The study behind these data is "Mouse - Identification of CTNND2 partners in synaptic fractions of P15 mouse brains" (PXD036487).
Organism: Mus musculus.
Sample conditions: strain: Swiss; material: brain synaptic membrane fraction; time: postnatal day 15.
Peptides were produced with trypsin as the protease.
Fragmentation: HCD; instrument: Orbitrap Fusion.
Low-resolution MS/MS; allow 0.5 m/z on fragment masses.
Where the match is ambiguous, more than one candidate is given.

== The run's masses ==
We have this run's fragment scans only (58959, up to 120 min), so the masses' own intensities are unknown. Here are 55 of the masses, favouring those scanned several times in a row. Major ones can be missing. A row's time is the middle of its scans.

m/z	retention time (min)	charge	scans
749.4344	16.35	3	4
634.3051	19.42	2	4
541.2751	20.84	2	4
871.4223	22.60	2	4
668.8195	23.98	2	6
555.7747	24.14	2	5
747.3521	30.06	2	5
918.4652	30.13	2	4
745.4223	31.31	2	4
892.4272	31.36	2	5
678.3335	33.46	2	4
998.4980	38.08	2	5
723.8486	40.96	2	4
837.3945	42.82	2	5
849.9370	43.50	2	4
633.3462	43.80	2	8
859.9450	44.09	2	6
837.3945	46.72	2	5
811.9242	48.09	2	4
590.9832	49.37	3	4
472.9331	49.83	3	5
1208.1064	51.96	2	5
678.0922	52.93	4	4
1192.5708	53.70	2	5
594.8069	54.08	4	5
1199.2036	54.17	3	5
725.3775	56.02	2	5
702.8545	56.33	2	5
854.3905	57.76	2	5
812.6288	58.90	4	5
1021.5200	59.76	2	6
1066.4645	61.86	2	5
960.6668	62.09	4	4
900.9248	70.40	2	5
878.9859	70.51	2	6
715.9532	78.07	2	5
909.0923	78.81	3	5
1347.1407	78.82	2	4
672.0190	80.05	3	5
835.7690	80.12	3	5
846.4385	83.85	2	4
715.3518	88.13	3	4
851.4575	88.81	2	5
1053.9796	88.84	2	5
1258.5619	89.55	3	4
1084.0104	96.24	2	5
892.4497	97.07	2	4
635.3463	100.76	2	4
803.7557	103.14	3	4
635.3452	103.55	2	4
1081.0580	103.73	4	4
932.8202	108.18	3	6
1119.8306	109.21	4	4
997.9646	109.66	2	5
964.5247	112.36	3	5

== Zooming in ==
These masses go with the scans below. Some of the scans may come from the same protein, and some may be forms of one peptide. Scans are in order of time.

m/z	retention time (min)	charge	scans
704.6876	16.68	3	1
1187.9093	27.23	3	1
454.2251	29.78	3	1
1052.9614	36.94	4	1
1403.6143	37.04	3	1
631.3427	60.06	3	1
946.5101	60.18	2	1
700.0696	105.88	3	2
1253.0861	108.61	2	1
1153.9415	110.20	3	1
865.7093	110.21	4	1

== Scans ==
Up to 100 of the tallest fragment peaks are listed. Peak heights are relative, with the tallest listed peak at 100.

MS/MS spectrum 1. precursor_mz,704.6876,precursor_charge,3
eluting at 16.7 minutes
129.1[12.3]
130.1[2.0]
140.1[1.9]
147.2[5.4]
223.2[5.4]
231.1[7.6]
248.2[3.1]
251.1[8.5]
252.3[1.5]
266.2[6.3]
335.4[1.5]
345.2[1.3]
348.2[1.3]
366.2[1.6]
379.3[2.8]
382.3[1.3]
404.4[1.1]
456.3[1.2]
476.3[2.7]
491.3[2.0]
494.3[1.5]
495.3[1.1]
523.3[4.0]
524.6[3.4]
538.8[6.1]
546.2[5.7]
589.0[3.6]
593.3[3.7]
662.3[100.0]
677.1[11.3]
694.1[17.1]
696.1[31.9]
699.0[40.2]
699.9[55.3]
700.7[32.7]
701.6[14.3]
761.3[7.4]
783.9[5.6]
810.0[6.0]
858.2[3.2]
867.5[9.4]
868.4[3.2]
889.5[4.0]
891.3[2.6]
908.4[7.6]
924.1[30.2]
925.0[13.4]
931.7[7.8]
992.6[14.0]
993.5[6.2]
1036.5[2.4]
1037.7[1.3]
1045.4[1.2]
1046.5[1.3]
Labelled peaks:
129.1 y1-18
147.2 y1
231.1 y2-17
266.2 b2
379.3 b3
476.3 b4-18
523.3 y9(2+)
546.2 y5
662.3 y17(3+)
699.0 parent-18(3+)
761.3 y7
783.9 b13(2+)
810.0 y14(2+)
867.5 y15(2+)
889.5 b15(2+)
891.3 y8-17
908.4 y8
924.1 y16(2+)
992.6 y17(2+)
First choice: KHLDTKENTHFSQPNSTK
Estimated probability: 99%
Other candidates: nothing close
From: Fragile X messenger ribonucleoprotein 1 (Fmr1, P35922)

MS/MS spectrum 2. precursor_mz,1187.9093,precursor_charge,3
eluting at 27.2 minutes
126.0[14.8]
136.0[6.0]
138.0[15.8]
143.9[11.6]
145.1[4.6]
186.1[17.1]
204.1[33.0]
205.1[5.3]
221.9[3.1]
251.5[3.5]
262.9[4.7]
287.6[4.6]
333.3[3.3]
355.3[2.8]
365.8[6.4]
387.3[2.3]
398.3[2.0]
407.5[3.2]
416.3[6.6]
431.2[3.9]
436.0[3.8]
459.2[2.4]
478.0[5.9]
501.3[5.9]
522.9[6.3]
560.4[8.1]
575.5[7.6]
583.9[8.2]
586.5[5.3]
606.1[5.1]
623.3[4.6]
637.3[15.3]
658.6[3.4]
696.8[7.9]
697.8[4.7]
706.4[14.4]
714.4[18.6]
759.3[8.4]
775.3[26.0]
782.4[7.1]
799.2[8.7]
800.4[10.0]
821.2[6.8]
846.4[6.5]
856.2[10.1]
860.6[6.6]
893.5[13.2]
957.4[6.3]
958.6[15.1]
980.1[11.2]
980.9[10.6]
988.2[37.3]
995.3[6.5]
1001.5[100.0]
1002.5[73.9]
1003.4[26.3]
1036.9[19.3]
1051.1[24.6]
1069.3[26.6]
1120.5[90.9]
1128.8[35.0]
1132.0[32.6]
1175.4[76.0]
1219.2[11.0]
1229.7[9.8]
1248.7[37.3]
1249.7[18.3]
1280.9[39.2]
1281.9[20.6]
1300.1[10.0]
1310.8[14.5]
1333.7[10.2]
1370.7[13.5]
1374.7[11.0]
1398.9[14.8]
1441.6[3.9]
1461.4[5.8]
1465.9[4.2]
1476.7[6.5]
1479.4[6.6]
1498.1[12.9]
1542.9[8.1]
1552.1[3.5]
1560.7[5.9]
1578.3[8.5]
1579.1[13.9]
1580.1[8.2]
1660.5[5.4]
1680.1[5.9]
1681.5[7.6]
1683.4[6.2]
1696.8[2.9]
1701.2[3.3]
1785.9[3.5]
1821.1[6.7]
Labelled peaks: no ion series assigned
First choice: unassigned

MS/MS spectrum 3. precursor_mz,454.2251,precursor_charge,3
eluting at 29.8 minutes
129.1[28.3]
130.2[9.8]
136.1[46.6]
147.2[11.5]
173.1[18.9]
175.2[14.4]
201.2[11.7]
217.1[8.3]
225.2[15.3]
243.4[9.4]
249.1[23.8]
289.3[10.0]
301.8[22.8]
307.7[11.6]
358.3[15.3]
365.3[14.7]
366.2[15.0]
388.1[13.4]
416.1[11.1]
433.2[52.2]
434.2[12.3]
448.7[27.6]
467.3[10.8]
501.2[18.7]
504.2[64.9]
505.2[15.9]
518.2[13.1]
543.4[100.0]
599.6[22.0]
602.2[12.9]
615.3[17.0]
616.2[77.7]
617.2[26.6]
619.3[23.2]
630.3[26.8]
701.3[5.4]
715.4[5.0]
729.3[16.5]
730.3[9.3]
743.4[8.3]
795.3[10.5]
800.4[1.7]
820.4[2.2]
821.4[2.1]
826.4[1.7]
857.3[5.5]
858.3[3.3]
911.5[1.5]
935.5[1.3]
Labelled peaks:
136.1 immonium Y
175.2 y1
217.1 y5(2+)
225.2 b2
289.3 y3
307.7 y7-18(2+)
365.3 b6(2+)
388.1 b3
433.2 y5
434.2 y5 isotope
501.2 b4
504.2 y6
505.2 y6 isotope
615.3 y7-17
616.2 b5
617.2 b5 isotope
701.3 a6
729.3 b6
730.3 b6 isotope
857.3 b7
858.3 b7 isotope
First choice: HSYIDLQAGSGGR
Estimated probability: 99%
Other candidates: nothing close
From: Protein FAM171A2 (Fam171a2, A2A699)

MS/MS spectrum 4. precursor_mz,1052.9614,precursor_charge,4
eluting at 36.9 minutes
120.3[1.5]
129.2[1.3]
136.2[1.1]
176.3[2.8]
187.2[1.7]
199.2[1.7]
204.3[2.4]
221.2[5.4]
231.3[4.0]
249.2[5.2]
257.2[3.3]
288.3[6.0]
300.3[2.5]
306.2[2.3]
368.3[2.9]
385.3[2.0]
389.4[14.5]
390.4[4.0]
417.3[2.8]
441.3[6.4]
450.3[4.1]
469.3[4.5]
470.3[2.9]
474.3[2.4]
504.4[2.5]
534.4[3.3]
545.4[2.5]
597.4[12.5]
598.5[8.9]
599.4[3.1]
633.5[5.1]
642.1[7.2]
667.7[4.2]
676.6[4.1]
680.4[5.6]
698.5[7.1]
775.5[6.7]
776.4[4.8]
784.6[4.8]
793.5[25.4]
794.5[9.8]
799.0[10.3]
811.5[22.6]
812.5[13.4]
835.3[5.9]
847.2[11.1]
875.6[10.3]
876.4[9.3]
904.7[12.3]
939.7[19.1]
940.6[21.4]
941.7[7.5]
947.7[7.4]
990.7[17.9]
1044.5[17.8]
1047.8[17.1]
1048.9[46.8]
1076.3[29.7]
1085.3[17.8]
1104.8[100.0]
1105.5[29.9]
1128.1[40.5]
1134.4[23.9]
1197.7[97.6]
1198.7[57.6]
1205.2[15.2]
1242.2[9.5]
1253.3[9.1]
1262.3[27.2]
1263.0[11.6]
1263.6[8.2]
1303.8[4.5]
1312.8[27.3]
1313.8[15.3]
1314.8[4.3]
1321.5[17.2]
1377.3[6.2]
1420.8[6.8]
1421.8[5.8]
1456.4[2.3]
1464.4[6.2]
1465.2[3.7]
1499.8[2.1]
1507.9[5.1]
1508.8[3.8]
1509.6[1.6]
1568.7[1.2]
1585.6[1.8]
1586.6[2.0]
Labelled peaks:
136.2 immonium Y
204.3 y2
221.2 a2
231.3 b2-18
249.2 b2
288.3 b3-18
306.2 b3
389.4 y4
390.4 y4 isotope
441.3 a4
469.3 b4
504.4 y5
597.4 b5
633.5 y6
680.4 b6-18
698.5 b6
793.5 b7-18 or b14(2+)
799.0 y24(3+)
811.5 b7
812.5 b7 isotope
847.2 y16(2+)
875.6 y26(3+)
904.7 y17(2+)
939.7 b8
947.7 y28(3+)
990.7 y19(2+)
1047.8 y20(2+)
1048.9 parent-18(4+)
1076.3 y21(2+)
1104.8 y22(2+)
1197.7 y24(2+)
1205.2 y35(3+)
1253.3 y25-18(2+)
1262.3 y25(2+)
1303.8 y26-18(2+)
1312.8 y26(2+)
1377.3 y27(2+)
1420.8 y28(2+)
1464.4 y29(2+)
1507.9 y30(2+)
First choice: FTGYQTIQQQSSSETEGEGGNTADASSEEEGDRVEDGKGK
Estimated probability: 99%
Other candidates: nothing close
From: Hepatoma-derived growth factor-related protein 3 (Hdgfl3, Q9JMG7)

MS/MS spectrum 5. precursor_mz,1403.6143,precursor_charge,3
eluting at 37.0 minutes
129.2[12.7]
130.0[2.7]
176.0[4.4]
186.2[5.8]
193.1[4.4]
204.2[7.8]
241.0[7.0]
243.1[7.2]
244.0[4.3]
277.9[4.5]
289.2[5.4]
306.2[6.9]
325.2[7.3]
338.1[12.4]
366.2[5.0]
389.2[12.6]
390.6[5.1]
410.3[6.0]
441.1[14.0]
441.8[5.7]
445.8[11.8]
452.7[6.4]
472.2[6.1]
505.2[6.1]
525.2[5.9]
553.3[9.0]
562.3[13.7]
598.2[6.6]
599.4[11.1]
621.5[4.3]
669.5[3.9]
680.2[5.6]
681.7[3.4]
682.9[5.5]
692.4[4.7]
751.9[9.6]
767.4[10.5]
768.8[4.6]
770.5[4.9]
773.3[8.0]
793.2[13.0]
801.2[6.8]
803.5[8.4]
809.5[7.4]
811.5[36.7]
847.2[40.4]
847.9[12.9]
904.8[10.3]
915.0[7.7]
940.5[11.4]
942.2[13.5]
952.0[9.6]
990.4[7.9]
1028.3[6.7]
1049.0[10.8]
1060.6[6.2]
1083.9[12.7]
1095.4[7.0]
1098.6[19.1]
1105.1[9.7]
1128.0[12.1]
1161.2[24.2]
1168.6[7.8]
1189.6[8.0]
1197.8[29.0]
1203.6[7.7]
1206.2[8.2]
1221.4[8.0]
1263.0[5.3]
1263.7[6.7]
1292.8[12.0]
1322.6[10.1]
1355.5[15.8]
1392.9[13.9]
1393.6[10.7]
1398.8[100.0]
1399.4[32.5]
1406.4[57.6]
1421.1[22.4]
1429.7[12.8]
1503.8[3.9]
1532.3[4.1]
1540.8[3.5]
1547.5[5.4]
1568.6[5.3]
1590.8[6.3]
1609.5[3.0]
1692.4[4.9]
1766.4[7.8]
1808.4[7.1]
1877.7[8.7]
Same neutral mass as scan 4, at another charge and at about the same time. Recurring here: scan 4's b3, y2, y4, y16(2+), y17(2+), y19(2+), y24(2+) and y28(2+).
Labelled peaks:
129.2 y1-18
186.2 y2-18
204.2 y2
306.2 b3
389.2 y4
811.5 b7 or y15(2+)
847.2 y16(2+)
904.8 y17(2+)
990.4 y19(2+)
1060.6 y10
1189.6 y11
1197.8 y24(2+)
1421.1 y28(2+)
1429.7 y13-18
1568.6 b14-17
First choice: FTGYQTIQQQSSSETEGEGGNTADASSEEEGDRVEDGKGK
Estimated probability: 90%
Other candidates: nothing close
From: Hepatoma-derived growth factor-related protein 3 (Hdgfl3, Q9JMG7)

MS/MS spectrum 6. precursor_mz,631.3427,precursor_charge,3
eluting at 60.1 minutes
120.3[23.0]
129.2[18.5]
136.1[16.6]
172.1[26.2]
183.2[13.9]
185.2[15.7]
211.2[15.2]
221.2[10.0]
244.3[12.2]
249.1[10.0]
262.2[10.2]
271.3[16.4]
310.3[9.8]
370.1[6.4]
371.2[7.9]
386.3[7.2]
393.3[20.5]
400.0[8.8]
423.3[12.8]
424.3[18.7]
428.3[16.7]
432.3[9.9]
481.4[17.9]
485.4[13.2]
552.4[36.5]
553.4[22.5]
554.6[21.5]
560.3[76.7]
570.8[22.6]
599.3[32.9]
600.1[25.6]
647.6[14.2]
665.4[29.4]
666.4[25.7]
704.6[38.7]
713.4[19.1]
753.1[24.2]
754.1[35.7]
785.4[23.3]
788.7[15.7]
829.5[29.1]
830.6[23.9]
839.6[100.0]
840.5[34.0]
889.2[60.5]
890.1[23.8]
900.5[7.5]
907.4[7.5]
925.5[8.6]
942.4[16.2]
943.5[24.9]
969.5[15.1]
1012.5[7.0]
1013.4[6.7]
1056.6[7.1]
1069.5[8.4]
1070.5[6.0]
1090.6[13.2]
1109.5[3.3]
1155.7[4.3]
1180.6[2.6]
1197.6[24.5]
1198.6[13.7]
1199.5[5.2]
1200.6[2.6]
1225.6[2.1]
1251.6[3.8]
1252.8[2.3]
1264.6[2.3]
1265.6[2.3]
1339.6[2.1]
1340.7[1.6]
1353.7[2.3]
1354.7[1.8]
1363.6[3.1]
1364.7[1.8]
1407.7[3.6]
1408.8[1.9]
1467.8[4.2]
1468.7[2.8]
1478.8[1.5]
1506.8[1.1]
Labelled peaks:
400.0 b11(3+)
432.3 b12(3+)
485.4 y5
560.3 b16(3+)
599.3 b11(2+)
704.6 b13(2+)
754.1 b14(2+)
839.6 b16(2+)
889.2 b17(2+)
1069.5 b10
1070.5 b10 isotope
1090.6 y11-18
1180.6 b11-17
1197.6 b11
1198.6 b11 isotope
1407.7 b13
1408.8 b13 isotope
First choice: KEKPDSVDGLQPLVNGVP
Estimated probability: 98%
Other candidates: nothing close
From: Fragile X messenger ribonucleoprotein 1 (Fmr1, P35922)

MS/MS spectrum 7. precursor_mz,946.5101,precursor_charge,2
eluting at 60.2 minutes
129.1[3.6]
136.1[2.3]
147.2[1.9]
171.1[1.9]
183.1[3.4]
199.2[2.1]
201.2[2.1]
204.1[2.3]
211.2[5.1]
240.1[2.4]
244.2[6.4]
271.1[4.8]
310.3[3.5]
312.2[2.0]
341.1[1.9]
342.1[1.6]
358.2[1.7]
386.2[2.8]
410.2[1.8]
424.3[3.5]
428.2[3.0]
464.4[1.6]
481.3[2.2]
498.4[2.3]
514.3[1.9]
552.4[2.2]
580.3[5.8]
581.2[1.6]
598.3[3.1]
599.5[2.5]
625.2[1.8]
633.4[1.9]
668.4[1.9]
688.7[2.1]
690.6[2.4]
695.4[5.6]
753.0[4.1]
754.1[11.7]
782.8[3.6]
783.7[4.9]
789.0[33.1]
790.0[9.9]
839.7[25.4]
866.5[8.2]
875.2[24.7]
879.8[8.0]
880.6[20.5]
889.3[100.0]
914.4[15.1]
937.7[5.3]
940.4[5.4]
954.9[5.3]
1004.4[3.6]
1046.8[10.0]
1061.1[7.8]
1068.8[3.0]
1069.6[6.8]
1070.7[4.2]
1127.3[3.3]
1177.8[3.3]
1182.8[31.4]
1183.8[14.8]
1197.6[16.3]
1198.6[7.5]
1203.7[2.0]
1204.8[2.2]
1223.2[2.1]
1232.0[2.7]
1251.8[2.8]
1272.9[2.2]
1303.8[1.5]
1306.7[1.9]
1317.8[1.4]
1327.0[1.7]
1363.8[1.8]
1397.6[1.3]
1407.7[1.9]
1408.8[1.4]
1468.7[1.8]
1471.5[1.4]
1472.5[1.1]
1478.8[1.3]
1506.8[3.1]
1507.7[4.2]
The same neutral mass as scan 6, at another charge and at about the same time. Shared peaks include that scan's b10, b11, b14(2+), b16(2+) and b17(2+).
Labelled peaks:
240.1 b2-18
695.4 y7
754.1 b14(2+)
839.7 b16(2+)
889.3 b17(2+)
937.7 parent-18(2+)
1069.6 b10
1070.7 b10 isotope
1197.6 b11
1198.6 b11 isotope
First choice: KEKPDSVDGLQPLVNGVP
Estimated probability: 90%
Other candidates: nothing close
From: Fragile X messenger ribonucleoprotein 1 (Fmr1, P35922)

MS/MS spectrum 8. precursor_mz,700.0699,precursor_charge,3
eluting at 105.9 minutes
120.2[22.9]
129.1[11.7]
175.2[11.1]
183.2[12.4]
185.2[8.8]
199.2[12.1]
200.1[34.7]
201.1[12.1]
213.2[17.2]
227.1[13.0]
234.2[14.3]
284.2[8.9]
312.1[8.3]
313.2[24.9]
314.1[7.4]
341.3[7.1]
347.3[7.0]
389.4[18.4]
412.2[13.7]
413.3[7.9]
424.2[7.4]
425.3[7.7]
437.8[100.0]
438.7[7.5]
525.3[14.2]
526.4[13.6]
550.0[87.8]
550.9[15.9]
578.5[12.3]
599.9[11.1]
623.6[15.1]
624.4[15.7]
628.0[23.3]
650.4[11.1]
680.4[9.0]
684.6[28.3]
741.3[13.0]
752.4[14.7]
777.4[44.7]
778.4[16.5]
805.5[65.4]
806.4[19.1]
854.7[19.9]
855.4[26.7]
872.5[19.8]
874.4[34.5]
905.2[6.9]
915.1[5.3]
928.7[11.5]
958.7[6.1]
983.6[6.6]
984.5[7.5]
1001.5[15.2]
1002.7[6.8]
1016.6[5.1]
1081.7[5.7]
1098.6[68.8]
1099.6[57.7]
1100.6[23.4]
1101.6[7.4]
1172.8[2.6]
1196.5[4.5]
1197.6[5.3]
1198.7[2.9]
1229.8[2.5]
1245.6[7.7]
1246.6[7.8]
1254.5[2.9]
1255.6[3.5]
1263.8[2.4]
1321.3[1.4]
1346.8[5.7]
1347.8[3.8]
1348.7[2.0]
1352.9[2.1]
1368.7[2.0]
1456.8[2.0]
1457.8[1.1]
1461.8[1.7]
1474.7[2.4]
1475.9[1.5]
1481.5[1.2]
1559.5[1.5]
Labelled peaks:
120.2 immonium F
129.1 y1-18
183.2 b2-17
200.1 b2
234.2 y2
313.2 b3
347.3 y3
412.2 b4
525.3 b5
550.0 y10(2+)
623.6 y11(2+)
624.4 b6
752.4 b8
855.4 y8-17
872.5 y8
984.5 y9-17
1001.5 y9
1002.7 y9 isotope
1098.6 y10
1099.6 y10 isotope
1245.6 y11
1346.8 y12
1347.8 y12 isotope
1474.7 y14
1475.9 y14 isotope
First choice: AQLVLVGATFPEGLNQLLSK
Estimated probability: 99%
Other candidates: nothing close
From: Probable ATP-dependent RNA helicase DDX28 (Ddx28, Q9CWT6)

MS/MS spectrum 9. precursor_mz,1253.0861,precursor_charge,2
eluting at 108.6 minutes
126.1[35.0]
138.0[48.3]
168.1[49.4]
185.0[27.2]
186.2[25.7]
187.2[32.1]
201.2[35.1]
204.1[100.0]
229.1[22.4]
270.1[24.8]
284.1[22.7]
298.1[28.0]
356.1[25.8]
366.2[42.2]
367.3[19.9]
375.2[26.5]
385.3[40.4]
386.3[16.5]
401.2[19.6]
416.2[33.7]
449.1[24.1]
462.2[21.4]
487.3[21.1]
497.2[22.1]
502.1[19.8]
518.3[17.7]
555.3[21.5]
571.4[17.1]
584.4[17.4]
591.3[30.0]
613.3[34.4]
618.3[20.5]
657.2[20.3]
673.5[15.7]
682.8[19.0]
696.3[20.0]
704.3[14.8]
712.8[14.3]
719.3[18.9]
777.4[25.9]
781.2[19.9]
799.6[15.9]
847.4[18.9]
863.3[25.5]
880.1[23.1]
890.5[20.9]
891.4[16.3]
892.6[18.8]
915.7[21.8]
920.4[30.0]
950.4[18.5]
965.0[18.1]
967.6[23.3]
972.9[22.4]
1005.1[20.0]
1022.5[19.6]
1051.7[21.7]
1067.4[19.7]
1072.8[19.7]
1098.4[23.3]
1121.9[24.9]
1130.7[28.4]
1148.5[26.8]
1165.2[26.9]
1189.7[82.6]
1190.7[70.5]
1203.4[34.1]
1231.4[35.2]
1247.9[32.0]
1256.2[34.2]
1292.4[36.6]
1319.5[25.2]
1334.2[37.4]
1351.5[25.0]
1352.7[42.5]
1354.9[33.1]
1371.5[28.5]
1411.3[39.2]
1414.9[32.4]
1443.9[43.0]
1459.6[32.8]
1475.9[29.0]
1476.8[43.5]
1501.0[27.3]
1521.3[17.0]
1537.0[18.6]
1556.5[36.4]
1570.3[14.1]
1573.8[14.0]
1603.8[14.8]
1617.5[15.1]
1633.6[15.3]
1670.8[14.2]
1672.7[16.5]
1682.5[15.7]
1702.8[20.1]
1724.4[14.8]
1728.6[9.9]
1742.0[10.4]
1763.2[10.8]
Labelled peaks:
187.2 b2
462.2 y3
591.3 y4 or b6
704.3 b7-18
777.4 y6
890.5 y7
892.6 y15(2+)
1189.7 y10
1190.7 y10 isotope
1352.7 y11
1556.5 y13
1670.8 y14
First choice: SVSLTCMINGFYPSDISVEWEK
Estimated probability: 90%
Other candidates: nothing close

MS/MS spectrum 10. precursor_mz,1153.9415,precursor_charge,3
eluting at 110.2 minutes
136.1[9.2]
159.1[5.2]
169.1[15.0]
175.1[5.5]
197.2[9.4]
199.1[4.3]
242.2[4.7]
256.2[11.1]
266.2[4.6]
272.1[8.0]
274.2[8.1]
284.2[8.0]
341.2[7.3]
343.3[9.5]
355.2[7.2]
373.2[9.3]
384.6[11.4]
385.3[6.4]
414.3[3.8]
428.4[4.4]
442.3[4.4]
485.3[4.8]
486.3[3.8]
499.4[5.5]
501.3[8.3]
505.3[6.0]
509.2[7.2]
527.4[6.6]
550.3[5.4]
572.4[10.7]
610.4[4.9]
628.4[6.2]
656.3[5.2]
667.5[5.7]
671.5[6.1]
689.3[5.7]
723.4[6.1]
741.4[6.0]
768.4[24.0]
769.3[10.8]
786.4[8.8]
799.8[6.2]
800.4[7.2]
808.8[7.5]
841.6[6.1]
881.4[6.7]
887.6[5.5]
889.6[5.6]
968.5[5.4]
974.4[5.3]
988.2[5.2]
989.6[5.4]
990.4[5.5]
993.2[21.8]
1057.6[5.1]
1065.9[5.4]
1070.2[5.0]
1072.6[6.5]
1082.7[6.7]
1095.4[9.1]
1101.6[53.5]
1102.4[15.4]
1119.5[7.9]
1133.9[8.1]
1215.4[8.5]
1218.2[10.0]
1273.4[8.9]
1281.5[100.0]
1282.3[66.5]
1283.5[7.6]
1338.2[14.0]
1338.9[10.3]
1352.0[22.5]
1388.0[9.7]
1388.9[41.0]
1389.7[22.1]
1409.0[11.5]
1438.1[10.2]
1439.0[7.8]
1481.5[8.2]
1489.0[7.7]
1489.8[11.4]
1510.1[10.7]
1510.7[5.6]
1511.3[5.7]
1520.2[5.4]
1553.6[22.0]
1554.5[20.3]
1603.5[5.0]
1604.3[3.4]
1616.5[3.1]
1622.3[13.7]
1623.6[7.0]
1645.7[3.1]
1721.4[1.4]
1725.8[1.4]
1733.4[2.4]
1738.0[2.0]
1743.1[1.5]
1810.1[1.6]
Labelled peaks:
159.1 b2
256.2 b3
343.3 b8(2+)
355.2 b4
414.3 a5
442.3 b5
499.4 b6
505.3 y4
667.5 b8-18
671.5 y6-18
689.3 y6
768.4 b9-18
769.3 b9-18 isotope
786.4 b9
881.4 b10-18
1095.4 b12 or y31-18(3+)
1101.6 y31(3+)
1281.5 y23(2+)
1338.2 y24(2+)
1388.0 y25(2+)
1438.1 y26(2+)
1481.5 y27(2+)
1510.1 y28(2+)
1553.6 y29(2+)
First choice: SAPVSGSVTIPVLFNESTMAQLNGELQALTEKK
Estimated probability: 90%
Other candidates: nothing close
From: Protein FAM171A2 (Fam171a2, A2A699)

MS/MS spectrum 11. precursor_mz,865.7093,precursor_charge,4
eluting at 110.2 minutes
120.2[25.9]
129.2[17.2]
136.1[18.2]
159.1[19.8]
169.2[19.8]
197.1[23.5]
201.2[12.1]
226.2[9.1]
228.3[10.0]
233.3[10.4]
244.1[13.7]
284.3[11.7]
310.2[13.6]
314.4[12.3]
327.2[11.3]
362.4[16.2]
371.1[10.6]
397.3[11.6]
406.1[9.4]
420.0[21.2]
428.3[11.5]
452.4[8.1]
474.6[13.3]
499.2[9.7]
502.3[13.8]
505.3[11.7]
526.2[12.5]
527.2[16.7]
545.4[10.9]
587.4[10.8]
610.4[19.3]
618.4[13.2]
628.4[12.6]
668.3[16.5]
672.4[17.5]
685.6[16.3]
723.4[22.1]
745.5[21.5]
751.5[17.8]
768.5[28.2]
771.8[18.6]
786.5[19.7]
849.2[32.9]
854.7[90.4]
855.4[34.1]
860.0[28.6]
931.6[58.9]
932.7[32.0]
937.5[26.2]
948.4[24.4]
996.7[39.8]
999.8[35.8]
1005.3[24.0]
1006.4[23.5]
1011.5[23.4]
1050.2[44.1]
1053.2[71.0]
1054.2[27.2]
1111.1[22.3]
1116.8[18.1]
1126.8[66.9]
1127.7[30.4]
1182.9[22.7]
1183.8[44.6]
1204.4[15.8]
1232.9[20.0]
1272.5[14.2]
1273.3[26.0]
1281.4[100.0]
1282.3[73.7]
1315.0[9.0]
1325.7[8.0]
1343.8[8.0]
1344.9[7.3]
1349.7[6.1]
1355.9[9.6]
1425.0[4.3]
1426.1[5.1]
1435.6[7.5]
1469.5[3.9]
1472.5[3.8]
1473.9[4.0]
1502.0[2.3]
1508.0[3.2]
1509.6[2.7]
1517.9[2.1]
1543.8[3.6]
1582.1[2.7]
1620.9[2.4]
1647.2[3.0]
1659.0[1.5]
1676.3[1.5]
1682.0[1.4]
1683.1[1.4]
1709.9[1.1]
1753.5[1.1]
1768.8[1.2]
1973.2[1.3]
The same neutral mass as scan 10, at another charge and at about the same time. The peaks in common include that scan's b2, b6, b9, y4, y23(2+) and y28(2+).
Labelled peaks:
120.2 immonium F
159.1 b2
228.3 a3
327.2 a4
499.2 b6
505.3 y4
618.4 y5
672.4 y6-17 or y12(2+)
685.6 b8
751.5 y20(3+)
768.5 b9-18
786.5 b9
854.7 y23(3+)
931.6 y17(2+)
1050.2 b21-18(2+)
1053.2 y19(2+)
1116.8 y10
1126.8 y20(2+)
1232.9 y22(2+)
1281.4 y23(2+)
1325.7 y12-18
1343.8 y12
1344.9 y12 isotope
1355.9 b14
1472.5 y27-18(2+)
1509.6 y28(2+)
First choice: SAPVSGSVTIPVLFNESTMAQLNGELQALTEKK
Estimated probability: 99%
Other candidates: nothing close
From: Protein FAM171A2 (Fam171a2, A2A699)

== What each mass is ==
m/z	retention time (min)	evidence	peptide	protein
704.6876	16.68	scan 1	KHLDTKENTHFSQPNSTK	Fmr1
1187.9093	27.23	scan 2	unlabelled	-
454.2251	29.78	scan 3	HSYIDLQAGSGGR	Fam171a2
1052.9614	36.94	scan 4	FTGYQTIQQQSSSETEGEGGNTADASSEEEGDRVEDGKGK	Hdgfl3
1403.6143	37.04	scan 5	FTGYQTIQQQSSSETEGEGGNTADASSEEEGDRVEDGKGK	Hdgfl3
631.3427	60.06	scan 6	KEKPDSVDGLQPLVNGVP	Fmr1
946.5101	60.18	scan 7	KEKPDSVDGLQPLVNGVP	Fmr1
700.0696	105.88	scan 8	AQLVLVGATFPEGLNQLLSK	Ddx28
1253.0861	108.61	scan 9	SVSLTCMINGFYPSDISVEWEK	-
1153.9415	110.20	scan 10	SAPVSGSVTIPVLFNESTMAQLNGELQALTEKK	Fam171a2
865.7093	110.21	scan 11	SAPVSGSVTIPVLFNESTMAQLNGELQALTEKK	Fam171a2

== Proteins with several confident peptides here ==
- Scans 1, 6 and 7: 2 peptides of Fragile X messenger ribonucleoprotein 1 (Fmr1, P35922). These scans cover residues 354-371 and 597-614 of its 614 residues.
- Scans 3, 10 and 11: 2 peptides of Protein FAM171A2 (Fam171a2, A2A699). These scans cover residues 606-638 and 665-677 of its 822 residues.